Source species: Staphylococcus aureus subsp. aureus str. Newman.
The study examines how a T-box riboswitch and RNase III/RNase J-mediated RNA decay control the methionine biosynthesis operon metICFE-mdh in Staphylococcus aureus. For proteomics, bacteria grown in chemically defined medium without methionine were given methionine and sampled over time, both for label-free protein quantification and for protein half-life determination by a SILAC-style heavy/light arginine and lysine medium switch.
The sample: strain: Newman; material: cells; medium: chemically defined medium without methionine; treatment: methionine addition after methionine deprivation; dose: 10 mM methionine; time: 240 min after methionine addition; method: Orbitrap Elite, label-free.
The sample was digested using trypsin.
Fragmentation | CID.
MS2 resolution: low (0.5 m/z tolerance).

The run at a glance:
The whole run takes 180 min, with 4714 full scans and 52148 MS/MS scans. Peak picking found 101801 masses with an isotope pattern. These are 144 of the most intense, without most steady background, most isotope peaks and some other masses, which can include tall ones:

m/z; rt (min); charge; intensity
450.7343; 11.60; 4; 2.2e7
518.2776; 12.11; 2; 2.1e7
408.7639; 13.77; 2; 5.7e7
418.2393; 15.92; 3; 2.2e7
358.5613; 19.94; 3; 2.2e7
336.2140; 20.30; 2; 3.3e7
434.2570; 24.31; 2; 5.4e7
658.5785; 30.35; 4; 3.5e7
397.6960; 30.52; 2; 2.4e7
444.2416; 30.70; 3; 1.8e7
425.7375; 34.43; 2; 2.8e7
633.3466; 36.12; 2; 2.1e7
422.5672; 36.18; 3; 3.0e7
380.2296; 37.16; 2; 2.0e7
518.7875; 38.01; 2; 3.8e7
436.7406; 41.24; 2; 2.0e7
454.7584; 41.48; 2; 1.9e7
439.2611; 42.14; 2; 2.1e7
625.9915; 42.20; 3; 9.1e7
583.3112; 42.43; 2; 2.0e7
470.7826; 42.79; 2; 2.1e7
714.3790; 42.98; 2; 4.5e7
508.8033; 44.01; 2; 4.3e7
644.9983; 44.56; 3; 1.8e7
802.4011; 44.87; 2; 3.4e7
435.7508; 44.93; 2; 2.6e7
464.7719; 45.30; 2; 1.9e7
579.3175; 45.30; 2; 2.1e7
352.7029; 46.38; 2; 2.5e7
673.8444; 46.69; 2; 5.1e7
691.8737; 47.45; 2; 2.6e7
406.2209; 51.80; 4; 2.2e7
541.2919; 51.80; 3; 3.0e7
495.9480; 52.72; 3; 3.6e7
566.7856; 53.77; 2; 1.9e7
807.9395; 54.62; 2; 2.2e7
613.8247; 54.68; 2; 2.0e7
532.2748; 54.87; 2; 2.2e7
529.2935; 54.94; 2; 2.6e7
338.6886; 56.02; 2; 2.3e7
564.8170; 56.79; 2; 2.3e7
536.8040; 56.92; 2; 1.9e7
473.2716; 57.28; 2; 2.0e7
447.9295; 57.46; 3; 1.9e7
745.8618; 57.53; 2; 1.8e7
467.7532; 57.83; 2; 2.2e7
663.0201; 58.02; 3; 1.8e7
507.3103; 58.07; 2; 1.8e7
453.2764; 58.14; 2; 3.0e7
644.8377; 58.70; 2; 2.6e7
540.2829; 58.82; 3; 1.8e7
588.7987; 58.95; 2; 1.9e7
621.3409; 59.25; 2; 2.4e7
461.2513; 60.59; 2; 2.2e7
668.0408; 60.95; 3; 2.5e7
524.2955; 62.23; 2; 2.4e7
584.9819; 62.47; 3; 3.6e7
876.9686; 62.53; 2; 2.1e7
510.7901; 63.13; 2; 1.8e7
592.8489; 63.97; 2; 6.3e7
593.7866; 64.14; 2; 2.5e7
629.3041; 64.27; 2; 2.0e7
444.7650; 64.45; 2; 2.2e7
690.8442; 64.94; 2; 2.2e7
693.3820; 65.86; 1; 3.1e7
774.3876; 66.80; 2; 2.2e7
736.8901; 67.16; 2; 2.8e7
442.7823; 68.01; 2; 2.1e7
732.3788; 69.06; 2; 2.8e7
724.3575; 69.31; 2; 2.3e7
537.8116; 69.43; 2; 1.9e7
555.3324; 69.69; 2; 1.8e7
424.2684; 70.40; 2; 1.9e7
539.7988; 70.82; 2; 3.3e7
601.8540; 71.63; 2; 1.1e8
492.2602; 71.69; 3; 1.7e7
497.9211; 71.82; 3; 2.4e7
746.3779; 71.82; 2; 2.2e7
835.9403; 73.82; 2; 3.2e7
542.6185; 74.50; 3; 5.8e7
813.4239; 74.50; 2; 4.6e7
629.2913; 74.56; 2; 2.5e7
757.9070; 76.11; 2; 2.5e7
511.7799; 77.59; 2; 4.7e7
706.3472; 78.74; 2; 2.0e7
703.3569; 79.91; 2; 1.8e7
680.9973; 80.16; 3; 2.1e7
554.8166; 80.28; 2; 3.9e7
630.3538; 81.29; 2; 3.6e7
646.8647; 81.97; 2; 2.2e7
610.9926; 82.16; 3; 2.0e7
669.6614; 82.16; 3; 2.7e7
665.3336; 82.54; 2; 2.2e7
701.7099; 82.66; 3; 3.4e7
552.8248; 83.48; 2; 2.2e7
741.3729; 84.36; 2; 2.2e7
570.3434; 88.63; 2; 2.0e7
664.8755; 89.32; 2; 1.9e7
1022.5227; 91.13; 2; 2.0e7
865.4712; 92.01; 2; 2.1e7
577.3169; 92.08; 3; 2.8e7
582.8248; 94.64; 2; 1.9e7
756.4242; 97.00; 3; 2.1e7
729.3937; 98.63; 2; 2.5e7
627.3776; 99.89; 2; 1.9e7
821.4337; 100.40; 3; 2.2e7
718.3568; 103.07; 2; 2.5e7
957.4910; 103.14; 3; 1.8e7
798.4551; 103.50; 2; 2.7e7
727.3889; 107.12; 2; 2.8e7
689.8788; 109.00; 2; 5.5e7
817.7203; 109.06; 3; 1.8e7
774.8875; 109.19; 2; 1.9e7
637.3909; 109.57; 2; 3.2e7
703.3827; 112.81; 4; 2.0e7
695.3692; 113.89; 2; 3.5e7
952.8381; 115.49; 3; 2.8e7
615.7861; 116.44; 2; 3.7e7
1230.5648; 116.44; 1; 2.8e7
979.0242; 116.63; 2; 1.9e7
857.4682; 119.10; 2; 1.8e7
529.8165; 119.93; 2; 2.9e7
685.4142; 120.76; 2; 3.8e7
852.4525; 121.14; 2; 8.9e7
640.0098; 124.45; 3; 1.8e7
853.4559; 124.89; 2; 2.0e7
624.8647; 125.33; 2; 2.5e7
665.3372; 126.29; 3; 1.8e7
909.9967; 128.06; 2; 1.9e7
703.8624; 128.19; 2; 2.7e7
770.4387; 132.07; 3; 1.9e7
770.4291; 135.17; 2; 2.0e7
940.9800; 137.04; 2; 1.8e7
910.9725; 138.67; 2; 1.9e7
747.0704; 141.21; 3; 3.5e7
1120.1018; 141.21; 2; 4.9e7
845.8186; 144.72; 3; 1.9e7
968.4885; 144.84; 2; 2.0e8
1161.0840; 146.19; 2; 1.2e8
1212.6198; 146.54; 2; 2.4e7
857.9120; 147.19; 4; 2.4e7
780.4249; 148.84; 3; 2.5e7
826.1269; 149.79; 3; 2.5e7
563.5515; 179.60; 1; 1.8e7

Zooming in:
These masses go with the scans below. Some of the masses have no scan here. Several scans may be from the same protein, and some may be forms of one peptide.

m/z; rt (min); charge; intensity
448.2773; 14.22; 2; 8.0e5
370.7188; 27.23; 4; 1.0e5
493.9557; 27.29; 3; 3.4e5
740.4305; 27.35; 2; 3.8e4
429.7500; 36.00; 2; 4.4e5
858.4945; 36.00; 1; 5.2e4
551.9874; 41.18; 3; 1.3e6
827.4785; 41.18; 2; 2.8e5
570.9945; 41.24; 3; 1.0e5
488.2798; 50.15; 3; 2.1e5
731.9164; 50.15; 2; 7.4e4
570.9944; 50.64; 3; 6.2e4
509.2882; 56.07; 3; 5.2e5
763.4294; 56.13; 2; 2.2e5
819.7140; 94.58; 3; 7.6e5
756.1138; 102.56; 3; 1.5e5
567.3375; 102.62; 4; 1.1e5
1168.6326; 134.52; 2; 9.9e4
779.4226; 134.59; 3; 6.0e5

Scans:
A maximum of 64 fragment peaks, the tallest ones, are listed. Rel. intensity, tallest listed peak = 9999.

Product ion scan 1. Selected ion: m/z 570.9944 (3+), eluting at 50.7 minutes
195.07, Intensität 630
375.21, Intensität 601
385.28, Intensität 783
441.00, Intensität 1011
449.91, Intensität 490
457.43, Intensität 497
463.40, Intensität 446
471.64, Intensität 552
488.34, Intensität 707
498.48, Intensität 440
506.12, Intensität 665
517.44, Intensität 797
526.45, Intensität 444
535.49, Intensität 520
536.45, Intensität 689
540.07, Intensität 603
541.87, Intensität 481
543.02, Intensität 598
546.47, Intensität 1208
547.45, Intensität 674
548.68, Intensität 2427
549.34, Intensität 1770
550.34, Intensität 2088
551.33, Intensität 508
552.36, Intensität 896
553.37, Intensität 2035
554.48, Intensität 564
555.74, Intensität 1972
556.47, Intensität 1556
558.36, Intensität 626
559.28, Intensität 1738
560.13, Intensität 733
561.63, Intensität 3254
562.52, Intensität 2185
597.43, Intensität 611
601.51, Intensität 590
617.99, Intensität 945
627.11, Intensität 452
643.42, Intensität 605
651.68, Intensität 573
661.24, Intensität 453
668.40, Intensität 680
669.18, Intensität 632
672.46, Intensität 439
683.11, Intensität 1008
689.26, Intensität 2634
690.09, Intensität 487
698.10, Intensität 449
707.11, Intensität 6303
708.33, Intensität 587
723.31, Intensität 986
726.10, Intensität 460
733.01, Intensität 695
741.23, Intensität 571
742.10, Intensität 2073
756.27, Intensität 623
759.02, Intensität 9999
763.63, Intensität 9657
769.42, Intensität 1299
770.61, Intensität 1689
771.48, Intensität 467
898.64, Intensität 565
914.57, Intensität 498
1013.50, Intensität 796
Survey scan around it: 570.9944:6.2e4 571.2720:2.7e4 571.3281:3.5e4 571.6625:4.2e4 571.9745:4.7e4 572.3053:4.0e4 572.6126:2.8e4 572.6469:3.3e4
Peak identities:
| m/z | ion |
|---|---|
| 375.21 | y3 |
| 488.34 | y4 |
| 601.51 | y5 |
| 672.46 | y6 |
| 769.42 | y7 |
| 385.28 | y7++ |
| 548.68 | y10++ |
| 627.11 | y11++ |
| 707.11 | y12++ |
| 763.63 | y13++ |
| 555.74 | b9++ |
| 617.99 | y11-H2O++ |
| 597.43 | b4-H2O |
Suggested sequence: K(+57.02)LC(+57.02)RPETPAIIVTR, 60%; or (+57.02)-KLC(+57.02)RPETPAIIVTR, 30%
Protein: HPr kinase/phosphorylase (hprK, A6QF68)

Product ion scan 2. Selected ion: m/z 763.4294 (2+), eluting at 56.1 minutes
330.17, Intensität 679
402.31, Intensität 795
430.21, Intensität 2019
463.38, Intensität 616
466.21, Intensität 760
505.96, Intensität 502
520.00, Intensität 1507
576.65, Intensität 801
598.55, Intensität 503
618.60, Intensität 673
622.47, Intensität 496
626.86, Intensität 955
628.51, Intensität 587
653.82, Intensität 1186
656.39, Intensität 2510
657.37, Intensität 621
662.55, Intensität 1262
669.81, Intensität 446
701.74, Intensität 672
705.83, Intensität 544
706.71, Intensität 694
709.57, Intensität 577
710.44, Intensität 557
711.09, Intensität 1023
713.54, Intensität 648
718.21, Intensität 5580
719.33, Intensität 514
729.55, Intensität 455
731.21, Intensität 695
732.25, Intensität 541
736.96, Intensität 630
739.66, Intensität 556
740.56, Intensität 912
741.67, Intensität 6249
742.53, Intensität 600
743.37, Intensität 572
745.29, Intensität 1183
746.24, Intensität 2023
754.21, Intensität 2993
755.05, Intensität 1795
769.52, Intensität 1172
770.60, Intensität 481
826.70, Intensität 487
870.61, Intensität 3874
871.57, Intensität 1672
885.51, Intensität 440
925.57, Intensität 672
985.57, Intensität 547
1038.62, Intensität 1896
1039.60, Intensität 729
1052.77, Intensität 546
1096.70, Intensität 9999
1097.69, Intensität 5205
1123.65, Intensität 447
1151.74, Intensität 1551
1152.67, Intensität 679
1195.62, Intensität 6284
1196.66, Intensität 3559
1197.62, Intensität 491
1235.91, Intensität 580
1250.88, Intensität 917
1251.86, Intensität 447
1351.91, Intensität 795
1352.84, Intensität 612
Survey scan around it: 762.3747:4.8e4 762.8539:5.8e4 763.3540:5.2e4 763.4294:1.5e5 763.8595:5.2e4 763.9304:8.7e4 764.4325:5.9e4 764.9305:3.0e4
Peak identities:
| m/z | ion |
|---|---|
| 769.52 | y7 |
| 870.61 | y8 |
| 1096.70 | y10 |
| 626.86 | y11++ |
| 430.21 | b3 |
| 656.39 | b5 |
| 925.57 | b8 |
| 1038.62 | b9 |
| 520.00 | b9++ |
| 1151.74 | b10 |
| 576.65 | b10++ |
| 1250.88 | b11 |
| 1351.91 | b12 |
| 402.31 | a3 |
| 628.51 | a5 |
| 1123.65 | a10 |
| 657.37 | b5 iso1 |
| 770.60 | y7 iso1 |
| 871.57 | y8 iso1 |
| 1039.60 | b9 iso1 |
| 1097.69 | y10 iso1 |
| 1152.67 | b10 iso1 |
| 1251.86 | b11 iso1 |
| 1352.84 | b12 iso1 |
Suggested sequence: LC(+57.02)RPETPAIIVTR, 99%
Protein: HPr kinase/phosphorylase (hprK, A6QF68)

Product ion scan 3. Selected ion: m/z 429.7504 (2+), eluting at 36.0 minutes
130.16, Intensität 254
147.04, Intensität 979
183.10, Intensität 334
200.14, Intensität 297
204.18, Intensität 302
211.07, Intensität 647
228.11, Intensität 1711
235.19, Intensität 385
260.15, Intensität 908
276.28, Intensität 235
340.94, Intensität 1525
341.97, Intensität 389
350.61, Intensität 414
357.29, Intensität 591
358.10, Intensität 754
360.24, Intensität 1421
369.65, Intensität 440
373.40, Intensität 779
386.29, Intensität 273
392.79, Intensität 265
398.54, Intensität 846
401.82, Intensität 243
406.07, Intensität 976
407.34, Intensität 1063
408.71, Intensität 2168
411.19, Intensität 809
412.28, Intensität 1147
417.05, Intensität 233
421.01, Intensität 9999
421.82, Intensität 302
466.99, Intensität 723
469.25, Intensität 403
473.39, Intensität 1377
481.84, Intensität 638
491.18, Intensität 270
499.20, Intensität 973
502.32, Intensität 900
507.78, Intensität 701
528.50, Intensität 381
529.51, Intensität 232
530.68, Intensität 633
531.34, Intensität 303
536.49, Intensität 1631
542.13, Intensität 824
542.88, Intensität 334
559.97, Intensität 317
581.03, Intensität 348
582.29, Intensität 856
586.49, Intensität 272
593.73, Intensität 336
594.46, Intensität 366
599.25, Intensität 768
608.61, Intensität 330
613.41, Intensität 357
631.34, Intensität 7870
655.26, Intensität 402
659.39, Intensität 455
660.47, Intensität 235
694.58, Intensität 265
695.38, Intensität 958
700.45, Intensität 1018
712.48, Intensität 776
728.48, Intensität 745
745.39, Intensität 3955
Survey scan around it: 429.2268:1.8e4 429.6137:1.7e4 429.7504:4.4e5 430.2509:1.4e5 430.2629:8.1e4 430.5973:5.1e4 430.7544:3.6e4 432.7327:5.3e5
Peak identities:
| m/z | ion |
|---|---|
| 147.04 | y1 |
| 260.15 | y2 |
| 502.32 | y4 |
| 631.34 | y5 |
| 745.39 | y6 |
| 228.11 | b2 |
| 357.29 | b3 |
| 599.25 | b5 |
| 712.48 | b6 |
| 130.16 | y1-NH3 |
| 613.41 | y5-H2O |
| 211.07 | b2-NH3 |
| 469.25 | b4-NH3 |
| 582.29 | b5-NH3 |
| 695.38 | b6-NH3 |
| 200.14 | a2 |
| 421.01 | precursor-H2O++ |
Suggested sequence: LNEEIIK, 99%
Protein: HPr kinase/phosphorylase (hprK, A6QF68)

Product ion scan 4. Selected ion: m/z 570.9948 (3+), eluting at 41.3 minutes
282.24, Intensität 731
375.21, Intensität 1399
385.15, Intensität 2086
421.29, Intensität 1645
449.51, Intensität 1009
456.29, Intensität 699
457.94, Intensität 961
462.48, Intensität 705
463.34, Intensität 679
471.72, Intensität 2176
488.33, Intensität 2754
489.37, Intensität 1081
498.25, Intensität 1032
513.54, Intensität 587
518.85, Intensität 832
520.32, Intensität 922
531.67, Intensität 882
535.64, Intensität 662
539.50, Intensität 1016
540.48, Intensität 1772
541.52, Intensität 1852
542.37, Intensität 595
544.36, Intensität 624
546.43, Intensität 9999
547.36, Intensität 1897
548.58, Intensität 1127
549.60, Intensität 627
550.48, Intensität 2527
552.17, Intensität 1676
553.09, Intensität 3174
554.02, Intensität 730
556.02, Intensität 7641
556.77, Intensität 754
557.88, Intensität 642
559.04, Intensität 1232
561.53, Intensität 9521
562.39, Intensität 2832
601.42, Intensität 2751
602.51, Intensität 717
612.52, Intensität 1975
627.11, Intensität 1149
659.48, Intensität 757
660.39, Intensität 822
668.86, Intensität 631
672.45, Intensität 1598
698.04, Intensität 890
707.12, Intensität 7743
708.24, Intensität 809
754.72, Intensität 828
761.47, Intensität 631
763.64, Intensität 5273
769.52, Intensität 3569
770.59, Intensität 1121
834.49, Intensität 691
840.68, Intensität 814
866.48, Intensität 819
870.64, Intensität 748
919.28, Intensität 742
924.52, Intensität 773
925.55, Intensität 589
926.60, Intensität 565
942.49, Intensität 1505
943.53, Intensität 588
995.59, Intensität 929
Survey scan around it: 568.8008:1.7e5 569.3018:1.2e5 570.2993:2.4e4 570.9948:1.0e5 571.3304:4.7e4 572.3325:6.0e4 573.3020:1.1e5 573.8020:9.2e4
Compared with scan 2, this peptide measures about 185.12 Da heavier. The peaks in common include that scan's y7, y8 and y11++. Moved by the same mass, divided by the ion's charge: scan 2's b9++ to 612.52 (b10++ here), b10++ to 668.86 (b11++ here).
Peak identities:
| m/z | ion |
|---|---|
| 375.21 | y3 |
| 488.33 | y4 |
| 601.42 | y5 |
| 672.45 | y6 |
| 769.52 | y7 |
| 385.15 | y7++ |
| 870.64 | y8 |
| 627.11 | y11++ |
| 707.12 | y12++ |
| 763.64 | y13++ |
| 421.29 | b6++ |
| 942.49 | b7 |
| 520.32 | b8++ |
| 556.02 | b9++ |
| 612.52 | b10++ |
| 668.86 | b11++ |
| 698.04 | y12-H2O++ |
| 282.24 | b2-NH3 |
| 924.52 | b7-H2O |
| 471.72 | b7++ or y12+++ |
| 489.37 | y4 iso1 |
| 602.51 | y5 iso1 |
| 770.59 | y7 iso1 |
| 943.53 | b7 iso1 |
Suggested sequence: (+57.02)-KLC(+57.02)RPETPAIIVTR, 60%; or K(+57.02)LC(+57.02)RPETPAIIVTR, 30%
Protein: HPr kinase/phosphorylase (hprK, A6QF68)

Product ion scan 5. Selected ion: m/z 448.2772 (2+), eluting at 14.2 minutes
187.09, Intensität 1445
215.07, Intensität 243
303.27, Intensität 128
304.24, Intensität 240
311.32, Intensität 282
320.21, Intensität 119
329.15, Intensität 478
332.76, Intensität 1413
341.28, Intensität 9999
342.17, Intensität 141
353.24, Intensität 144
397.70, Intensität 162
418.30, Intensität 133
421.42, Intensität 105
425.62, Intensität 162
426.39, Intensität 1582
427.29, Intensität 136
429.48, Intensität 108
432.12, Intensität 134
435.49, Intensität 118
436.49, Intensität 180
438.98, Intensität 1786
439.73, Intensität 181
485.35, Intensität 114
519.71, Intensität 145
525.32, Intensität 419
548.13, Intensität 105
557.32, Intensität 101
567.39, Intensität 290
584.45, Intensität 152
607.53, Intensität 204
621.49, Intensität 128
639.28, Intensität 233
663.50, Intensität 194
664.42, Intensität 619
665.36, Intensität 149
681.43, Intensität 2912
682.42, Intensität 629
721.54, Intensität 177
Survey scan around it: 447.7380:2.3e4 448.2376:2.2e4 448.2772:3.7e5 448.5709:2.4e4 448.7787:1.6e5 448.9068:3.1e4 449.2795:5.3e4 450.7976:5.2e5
Peak identities:
| m/z | ion |
|---|---|
| 329.15 | y3 |
| 681.43 | y6 |
| 341.28 | y6++ |
| 311.32 | y3-H2O |
| 187.09 | a2 |
| 438.98 | precursor-H2O++ |
| 682.42 | y6 iso1 |
Suggested sequence: TIPVRPGR, 99%
Protein: HPr kinase/phosphorylase (hprK, A6QF68)

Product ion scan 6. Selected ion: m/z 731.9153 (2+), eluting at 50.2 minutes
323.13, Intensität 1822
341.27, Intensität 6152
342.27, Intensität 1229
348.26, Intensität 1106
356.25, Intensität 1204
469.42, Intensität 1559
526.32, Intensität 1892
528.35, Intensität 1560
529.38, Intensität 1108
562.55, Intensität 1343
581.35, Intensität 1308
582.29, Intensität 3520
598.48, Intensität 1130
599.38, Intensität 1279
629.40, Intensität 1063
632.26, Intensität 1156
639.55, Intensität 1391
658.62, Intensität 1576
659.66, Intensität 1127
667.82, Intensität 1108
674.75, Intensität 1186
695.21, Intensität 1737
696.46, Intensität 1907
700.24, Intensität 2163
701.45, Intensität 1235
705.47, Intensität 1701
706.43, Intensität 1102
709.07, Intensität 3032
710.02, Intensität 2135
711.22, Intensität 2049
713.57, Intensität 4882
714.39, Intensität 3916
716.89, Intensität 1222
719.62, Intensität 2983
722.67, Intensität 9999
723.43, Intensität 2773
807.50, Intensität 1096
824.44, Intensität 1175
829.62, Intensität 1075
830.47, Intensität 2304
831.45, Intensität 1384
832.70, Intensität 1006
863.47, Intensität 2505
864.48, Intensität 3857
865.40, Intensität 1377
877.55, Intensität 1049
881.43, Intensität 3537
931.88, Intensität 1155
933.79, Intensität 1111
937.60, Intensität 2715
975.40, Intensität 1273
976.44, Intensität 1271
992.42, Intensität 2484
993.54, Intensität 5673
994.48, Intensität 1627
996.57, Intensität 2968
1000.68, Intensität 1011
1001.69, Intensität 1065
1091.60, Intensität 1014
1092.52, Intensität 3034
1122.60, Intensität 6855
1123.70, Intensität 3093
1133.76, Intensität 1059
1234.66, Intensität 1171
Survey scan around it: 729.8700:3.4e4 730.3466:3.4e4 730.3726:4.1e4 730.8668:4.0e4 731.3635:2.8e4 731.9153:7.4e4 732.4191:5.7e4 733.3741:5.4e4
Peak identities:
| m/z | ion |
|---|---|
| 341.27 | y3 |
| 526.32 | y5 |
| 639.55 | y6 |
| 881.43 | y8 |
| 996.57 | y9 |
| 582.29 | b5 |
| 824.44 | b7 |
| 937.60 | b8 |
| 1122.60 | b10 |
| 323.13 | y3-H2O |
| 864.48 | y8-NH3 |
| 469.42 | y4 or b8++ |
| 722.67 | precursor-H2O++ |
| 865.40 | y8-NH3 iso1 |
| 1123.70 | b10 iso1 |
Suggested sequence: (-17.03)-QINKDELIGKPPK, 99%
Protein: HPr kinase/phosphorylase (hprK, A6QF68)

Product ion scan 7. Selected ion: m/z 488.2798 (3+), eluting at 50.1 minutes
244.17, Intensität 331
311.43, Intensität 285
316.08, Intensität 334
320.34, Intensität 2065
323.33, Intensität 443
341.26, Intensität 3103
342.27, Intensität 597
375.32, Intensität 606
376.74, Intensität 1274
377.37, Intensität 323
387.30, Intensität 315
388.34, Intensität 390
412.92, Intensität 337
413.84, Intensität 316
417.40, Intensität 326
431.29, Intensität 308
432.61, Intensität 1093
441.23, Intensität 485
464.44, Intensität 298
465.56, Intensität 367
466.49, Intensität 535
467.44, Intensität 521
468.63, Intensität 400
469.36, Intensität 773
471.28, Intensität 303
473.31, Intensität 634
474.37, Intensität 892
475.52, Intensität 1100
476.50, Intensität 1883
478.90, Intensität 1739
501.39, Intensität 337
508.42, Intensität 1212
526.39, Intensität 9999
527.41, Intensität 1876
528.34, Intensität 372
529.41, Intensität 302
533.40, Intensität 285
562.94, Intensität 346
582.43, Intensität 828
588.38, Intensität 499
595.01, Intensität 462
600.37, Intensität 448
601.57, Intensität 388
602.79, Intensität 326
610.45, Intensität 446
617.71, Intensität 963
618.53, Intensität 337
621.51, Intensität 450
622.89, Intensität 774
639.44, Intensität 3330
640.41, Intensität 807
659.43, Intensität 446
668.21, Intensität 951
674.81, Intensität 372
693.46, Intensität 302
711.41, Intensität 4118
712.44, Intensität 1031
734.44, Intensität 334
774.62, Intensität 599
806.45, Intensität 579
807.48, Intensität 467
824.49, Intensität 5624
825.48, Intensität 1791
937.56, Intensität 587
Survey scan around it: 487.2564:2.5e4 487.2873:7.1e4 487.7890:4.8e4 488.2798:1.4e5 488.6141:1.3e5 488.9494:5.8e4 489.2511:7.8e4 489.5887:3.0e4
The same neutral mass as scan 6, in a different charge state and at about the same time. Shared peaks include that scan's b5, b7, b8, y3, y5 and y6.
Peak identities:
| m/z | ion |
|---|---|
| 244.17 | y2 |
| 341.26 | y3 |
| 526.39 | y5 |
| 639.44 | y6 |
| 320.34 | y6++ |
| 376.74 | y7++ |
| 562.94 | y10++ |
| 582.43 | b5 |
| 711.41 | b6 |
| 824.49 | b7 |
| 937.56 | b8 |
| 610.45 | b11++ |
| 508.42 | y5-H2O |
| 806.45 | b7-H2O |
| 527.41 | y5 iso1 |
| 640.41 | y6 iso1 |
| 712.44 | b6 iso1 |
| 825.48 | b7 iso1 |
Suggested sequence: (-17.03)-QINKDELIGKPPK, 99%
Protein: HPr kinase/phosphorylase (hprK, A6QF68)

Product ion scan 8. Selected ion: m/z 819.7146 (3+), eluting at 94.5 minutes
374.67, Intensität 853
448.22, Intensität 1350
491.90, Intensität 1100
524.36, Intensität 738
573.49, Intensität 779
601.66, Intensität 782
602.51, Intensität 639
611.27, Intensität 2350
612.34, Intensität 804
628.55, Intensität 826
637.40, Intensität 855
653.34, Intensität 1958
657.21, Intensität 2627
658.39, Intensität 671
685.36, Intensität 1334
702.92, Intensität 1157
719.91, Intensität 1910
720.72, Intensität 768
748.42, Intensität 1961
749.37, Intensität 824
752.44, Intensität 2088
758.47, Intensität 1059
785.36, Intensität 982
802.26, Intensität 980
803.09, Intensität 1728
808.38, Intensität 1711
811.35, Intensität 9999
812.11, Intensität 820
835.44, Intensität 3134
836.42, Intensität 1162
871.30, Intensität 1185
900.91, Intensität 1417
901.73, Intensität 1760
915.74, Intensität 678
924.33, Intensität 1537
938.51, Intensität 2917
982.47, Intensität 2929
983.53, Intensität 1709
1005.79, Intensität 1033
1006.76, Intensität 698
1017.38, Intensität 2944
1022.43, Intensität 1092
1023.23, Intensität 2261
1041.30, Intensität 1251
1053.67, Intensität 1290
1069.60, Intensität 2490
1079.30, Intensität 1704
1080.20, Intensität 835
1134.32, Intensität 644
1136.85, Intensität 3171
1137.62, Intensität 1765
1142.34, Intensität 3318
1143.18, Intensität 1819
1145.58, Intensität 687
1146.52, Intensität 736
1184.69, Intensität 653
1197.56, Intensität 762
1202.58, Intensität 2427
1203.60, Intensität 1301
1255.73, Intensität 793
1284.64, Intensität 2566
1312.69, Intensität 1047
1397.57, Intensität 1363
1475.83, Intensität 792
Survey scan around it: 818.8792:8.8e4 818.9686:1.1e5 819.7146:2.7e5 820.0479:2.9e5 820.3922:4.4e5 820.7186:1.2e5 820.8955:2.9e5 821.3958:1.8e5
Peak identities:
| m/z | ion |
|---|---|
| 448.22 | y4 |
| 611.27 | y5 |
| 748.42 | y6 |
| 374.67 | y6++ |
| 835.44 | y7 |
| 982.47 | y8 |
| 491.90 | y8++ |
| 1145.58 | y9 |
| 573.49 | y9++ |
| 1202.58 | y10 |
| 637.40 | y11++ |
| 702.92 | y12++ |
| 900.91 | y16++ |
| 653.34 | y17+++ |
| 1022.43 | y18++ |
| 1079.30 | y19++ |
| 719.91 | y19+++ |
| 1136.85 | y20++ |
| 811.35 | b8 |
| 1053.67 | b10 |
| 1184.69 | b11 |
| 1255.73 | b12 |
| 1312.69 | b13 |
| 1475.83 | b14 |
| 1005.79 | b18++ |
| 1041.30 | b19++ |
| 1142.34 | b21++ |
| 803.09 | b15-H2O++ |
| 628.55 | b12++ or y11-H2O++ |
| 657.21 | b6 or b13++ |
| 758.47 | y13-H2O++ or y20+++ |
| 924.33 | b17++ or b9 |
| 612.34 | y5 iso1 |
| 749.37 | y6 iso1 |
| 836.42 | y7 iso1 |
| 983.53 | y8 iso1 |
| 1203.60 | y10 iso1 |
Suggested sequence: NADISRPGLEMAGYFSHYASDR, 99%
Protein: HPr kinase/phosphorylase (hprK, A6QF68)

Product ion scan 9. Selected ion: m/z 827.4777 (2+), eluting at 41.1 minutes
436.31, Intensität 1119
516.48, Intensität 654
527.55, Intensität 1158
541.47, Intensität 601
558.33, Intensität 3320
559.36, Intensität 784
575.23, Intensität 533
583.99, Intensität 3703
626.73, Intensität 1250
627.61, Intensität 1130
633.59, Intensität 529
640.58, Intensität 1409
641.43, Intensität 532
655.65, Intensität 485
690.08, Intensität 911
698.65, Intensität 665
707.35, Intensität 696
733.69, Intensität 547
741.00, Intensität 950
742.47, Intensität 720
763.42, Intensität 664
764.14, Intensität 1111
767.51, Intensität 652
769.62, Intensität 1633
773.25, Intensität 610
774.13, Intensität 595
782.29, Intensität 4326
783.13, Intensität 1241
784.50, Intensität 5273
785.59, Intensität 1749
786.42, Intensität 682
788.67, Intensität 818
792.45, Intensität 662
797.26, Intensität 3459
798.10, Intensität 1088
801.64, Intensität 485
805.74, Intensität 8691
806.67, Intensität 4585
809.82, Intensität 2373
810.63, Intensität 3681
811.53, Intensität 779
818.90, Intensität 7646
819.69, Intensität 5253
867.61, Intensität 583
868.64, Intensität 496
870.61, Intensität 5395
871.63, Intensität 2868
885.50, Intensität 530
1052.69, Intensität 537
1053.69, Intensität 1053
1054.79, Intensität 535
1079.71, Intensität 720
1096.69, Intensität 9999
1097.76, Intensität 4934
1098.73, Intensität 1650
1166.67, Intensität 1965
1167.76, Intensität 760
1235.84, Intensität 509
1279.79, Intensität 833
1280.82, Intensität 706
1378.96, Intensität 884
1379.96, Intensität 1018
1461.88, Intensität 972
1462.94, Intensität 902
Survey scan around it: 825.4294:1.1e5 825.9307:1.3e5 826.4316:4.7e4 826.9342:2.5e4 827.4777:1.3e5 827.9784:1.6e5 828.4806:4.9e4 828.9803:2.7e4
Against scan 2, this peptide measures about 128.10 Da heavier. Recurring here: that scan's y7, y8 and y10. Shifted by that mass, divided by the ion's charge: scan 2's b3 to 558.33 (b4 here), b5 to 784.50 (b6 here), b8 to 1053.69 (b9 here), b9 to 1166.67 (b10 here), b9++ to 583.99 (b10++ here).
Peak identities:
| m/z | ion |
|---|---|
| 769.62 | y7 |
| 870.61 | y8 |
| 1096.69 | y10 |
| 763.42 | y13++ |
| 558.33 | b4 |
| 784.50 | b6 |
| 885.50 | b7 |
| 1053.69 | b9 |
| 527.55 | b9++ |
| 1166.67 | b10 |
| 583.99 | b10++ |
| 1279.79 | b11 |
| 640.58 | b11++ |
| 1378.96 | b12 |
| 690.08 | b12++ |
| 1079.71 | y10-NH3 |
| 1235.84 | y11-NH3 |
| 541.47 | b4-NH3 |
| 767.51 | b6-NH3 |
| 867.61 | b7-H2O |
| 1461.88 | b13-H2O |
| 818.90 | precursor-H2O++ |
| 559.36 | b4 iso1 |
| 785.59 | b6 iso1 |
| 871.63 | y8 iso1 |
| 1054.79 | b9 iso1 |
| 1097.76 | y10 iso1 |
| 1167.76 | b10 iso1 |
| 1280.82 | b11 iso1 |
| 1462.94 | b13-H2O iso1 |
Suggested sequence: KLC(+57.02)RPETPAIIVTR, 99%
Protein: HPr kinase/phosphorylase (hprK, A6QF68)

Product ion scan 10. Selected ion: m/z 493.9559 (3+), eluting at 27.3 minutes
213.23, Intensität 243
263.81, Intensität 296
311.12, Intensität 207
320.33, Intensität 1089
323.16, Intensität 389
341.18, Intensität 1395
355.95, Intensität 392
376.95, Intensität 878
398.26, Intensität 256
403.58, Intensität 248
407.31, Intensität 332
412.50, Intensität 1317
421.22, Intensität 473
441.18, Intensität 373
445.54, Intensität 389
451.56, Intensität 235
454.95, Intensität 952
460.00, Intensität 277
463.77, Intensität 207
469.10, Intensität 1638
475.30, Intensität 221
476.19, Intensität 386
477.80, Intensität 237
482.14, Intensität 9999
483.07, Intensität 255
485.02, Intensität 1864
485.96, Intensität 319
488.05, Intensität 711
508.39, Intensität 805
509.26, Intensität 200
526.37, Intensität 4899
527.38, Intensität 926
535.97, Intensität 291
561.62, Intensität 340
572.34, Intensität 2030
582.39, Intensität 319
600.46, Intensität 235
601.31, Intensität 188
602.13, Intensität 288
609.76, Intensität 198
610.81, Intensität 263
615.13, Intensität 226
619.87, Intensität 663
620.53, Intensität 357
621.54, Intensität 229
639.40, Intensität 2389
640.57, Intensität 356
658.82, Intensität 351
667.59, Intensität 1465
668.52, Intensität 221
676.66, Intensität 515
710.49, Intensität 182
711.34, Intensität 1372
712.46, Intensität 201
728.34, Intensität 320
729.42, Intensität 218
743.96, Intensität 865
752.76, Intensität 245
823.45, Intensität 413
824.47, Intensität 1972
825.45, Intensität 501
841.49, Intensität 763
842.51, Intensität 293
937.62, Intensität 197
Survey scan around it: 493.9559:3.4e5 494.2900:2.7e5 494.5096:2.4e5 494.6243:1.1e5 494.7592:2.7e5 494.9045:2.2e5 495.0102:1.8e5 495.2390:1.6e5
Compared with scan 7, the neutral mass is about 17.03 Da heavier. Shared peaks include scan 7's y3, y5, y6, y6++ and y7++. Moved by the same mass: scan 7's b6 to 728.34, b7 to 841.49.
Peak identities:
| m/z | ion |
|---|---|
| 341.18 | y3 |
| 526.37 | y5 |
| 639.40 | y6 |
| 320.33 | y6++ |
| 376.95 | y7++ |
| 619.87 | y11++ |
| 728.34 | b6 |
| 841.49 | b7 |
| 421.22 | b7++ |
| 477.80 | b8++ |
| 508.39 | y5-H2O |
| 711.34 | b6-NH3 |
| 469.10 | y4 or b8-H2O++ |
| 667.59 | b12++ or y12-H2O++ |
| 527.38 | y5 iso1 |
| 640.57 | y6 iso1 |
| 712.46 | b6-NH3 iso1 |
| 842.51 | b7 iso1 |
Suggested sequence: QINKDELIGKPPK, 99%
Protein: HPr kinase/phosphorylase (hprK, A6QF68)

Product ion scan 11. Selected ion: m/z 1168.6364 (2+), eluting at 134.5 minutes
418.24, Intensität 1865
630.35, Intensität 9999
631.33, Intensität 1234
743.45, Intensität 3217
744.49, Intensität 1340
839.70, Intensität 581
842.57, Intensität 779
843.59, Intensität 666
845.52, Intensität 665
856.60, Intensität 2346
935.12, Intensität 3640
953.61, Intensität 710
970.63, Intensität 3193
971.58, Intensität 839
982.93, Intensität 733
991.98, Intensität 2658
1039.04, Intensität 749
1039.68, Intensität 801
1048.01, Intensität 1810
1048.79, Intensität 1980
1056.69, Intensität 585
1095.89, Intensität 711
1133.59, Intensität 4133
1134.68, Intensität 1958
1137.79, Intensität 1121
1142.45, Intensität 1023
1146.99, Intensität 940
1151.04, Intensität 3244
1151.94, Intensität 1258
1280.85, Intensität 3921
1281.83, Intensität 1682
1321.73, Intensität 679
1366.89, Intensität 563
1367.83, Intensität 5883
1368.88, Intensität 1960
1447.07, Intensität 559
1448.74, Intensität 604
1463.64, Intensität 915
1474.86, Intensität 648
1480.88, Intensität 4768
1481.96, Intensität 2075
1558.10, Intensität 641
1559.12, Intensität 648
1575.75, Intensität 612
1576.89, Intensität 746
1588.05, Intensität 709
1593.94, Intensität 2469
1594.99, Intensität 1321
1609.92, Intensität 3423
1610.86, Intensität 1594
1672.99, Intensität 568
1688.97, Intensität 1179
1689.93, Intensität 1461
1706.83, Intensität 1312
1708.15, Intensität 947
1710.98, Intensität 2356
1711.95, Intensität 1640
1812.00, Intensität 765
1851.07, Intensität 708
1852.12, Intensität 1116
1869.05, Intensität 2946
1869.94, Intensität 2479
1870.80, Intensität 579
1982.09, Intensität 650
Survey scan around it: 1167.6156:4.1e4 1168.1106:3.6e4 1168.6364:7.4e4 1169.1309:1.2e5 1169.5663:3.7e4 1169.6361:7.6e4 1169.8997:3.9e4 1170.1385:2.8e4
Peak identities:
| m/z | ion |
|---|---|
| 418.24 | y3 |
| 630.35 | y5 |
| 743.45 | y6 |
| 970.63 | y8 |
| 1133.59 | y9 |
| 1280.85 | y10 |
| 1367.83 | y11 |
| 1480.88 | y12 |
| 1609.92 | y13 |
| 1710.98 | y14 |
| 1812.00 | y15 |
| 1869.05 | y16 |
| 935.12 | y16++ |
| 1982.09 | y17 |
| 991.98 | y17++ |
| 1048.01 | y18++ |
| 1056.69 | b10 |
| 1366.89 | b12 |
| 1593.94 | b14 |
| 953.61 | y8-NH3 |
| 1851.07 | y16-H2O |
| 1039.68 | b10-NH3 |
| 1576.89 | b14-NH3 |
| 1688.97 | b15-H2O |
| 1689.93 | b15-NH3 |
| 856.60 | y7 or b8 |
| 631.33 | y5 iso1 |
| 744.49 | y6 iso1 |
| 971.58 | y8 iso1 |
| 1134.68 | y9 iso1 |
| 1281.83 | y10 iso1 |
| 1368.88 | y11 iso1 |
| 1481.96 | y12 iso1 |
| 1594.99 | b14 iso1 |
| 1610.86 | y13 iso1 |
| 1711.95 | y14 iso1 |
| 1869.94 | y16 iso1 |
Suggested sequence: IQLLGTTELSFYNLLPDKDR, 90%
Protein: HPr kinase/phosphorylase (hprK, A6QF68)

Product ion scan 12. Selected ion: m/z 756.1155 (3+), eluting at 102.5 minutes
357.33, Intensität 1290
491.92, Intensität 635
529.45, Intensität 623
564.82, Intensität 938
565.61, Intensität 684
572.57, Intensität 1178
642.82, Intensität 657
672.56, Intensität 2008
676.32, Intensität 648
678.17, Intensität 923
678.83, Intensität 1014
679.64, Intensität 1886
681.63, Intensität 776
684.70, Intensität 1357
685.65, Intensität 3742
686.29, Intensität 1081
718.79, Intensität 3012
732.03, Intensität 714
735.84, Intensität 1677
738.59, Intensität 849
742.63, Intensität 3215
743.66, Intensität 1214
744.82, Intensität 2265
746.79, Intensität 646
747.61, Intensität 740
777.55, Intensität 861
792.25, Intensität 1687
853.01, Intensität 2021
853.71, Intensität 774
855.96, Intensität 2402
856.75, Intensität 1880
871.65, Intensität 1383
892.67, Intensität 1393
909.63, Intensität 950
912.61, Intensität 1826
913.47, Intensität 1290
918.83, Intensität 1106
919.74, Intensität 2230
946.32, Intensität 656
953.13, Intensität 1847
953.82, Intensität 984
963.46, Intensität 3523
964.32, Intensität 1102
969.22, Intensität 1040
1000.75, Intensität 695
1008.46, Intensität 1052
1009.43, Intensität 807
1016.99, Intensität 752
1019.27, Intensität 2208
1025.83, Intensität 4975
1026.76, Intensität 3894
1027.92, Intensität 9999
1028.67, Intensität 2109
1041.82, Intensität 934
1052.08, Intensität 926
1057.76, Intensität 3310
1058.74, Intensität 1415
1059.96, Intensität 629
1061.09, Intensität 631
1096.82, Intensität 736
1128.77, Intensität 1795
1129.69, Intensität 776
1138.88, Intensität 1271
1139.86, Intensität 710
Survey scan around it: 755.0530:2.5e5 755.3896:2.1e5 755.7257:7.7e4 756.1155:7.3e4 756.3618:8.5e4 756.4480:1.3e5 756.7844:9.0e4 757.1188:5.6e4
Peak identities:
| m/z | ion |
|---|---|
| 357.33 | y3 |
| 572.57 | y5 |
| 685.65 | y6 |
| 742.63 | y7 |
| 871.65 | y8 |
| 1000.75 | y9 |
| 1057.76 | y10 |
| 529.45 | y10++ |
| 1128.77 | y11 |
| 678.17 | y13++ |
| 735.84 | y14++ |
| 792.25 | y15++ |
| 963.46 | y18++ |
| 642.82 | y18+++ |
| 1027.92 | y19++ |
| 718.79 | y20+++ |
| 684.70 | b6 |
| 1025.83 | b9 |
| 1138.88 | b10 |
| 853.71 | y8-H2O |
| 912.61 | b8 or y17++ |
| 743.66 | y7 iso1 |
| 1026.76 | b9 iso1 |
| 1058.74 | y10 iso1 |
| 1129.69 | y11 iso1 |
| 1139.86 | b10 iso1 |
Suggested sequence: LVETLKLDLIAGEEGLSKPIK, 99%
Protein: HPr kinase/phosphorylase (hprK, A6QF68)

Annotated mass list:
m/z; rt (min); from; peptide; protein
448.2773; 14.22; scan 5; TIPVRPGR; hprK
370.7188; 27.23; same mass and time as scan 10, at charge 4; QINKDELIGKPPK; hprK
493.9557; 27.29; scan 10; QINKDELIGKPPK; hprK
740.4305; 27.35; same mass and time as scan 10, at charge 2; QINKDELIGKPPK; hprK
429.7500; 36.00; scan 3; LNEEIIK; hprK
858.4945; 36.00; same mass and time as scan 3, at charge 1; LNEEIIK; hprK
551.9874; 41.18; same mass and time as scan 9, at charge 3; KLC(+57.02)RPETPAIIVTR; hprK
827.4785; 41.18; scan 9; KLC(+57.02)RPETPAIIVTR; hprK
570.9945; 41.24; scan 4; (+57.02)-KLC(+57.02)RPETPAIIVTR (site uncertain); hprK
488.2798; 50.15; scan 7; (-17.03)-QINKDELIGKPPK; hprK
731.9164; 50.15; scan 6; (-17.03)-QINKDELIGKPPK; hprK
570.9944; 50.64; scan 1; K(+57.02)LC(+57.02)RPETPAIIVTR (site uncertain); hprK
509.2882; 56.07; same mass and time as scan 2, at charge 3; LC(+57.02)RPETPAIIVTR; hprK
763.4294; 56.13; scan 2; LC(+57.02)RPETPAIIVTR; hprK
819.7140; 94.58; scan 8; NADISRPGLEMAGYFSHYASDR; hprK
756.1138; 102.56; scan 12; LVETLKLDLIAGEEGLSKPIK; hprK
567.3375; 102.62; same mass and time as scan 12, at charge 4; LVETLKLDLIAGEEGLSKPIK; hprK
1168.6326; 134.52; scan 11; IQLLGTTELSFYNLLPDKDR; hprK
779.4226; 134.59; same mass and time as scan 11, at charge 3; IQLLGTTELSFYNLLPDKDR; hprK

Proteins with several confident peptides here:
- Scans 1, 2, 3, 4, 5, 6, 7, 8, 9, 10, 11 and 12: 8 peptides of HPr kinase/phosphorylase (hprK, A6QF68). These scans cover residues 7-69, 75-88, 181-193, 260-267 and 297-303 of its 310 residues.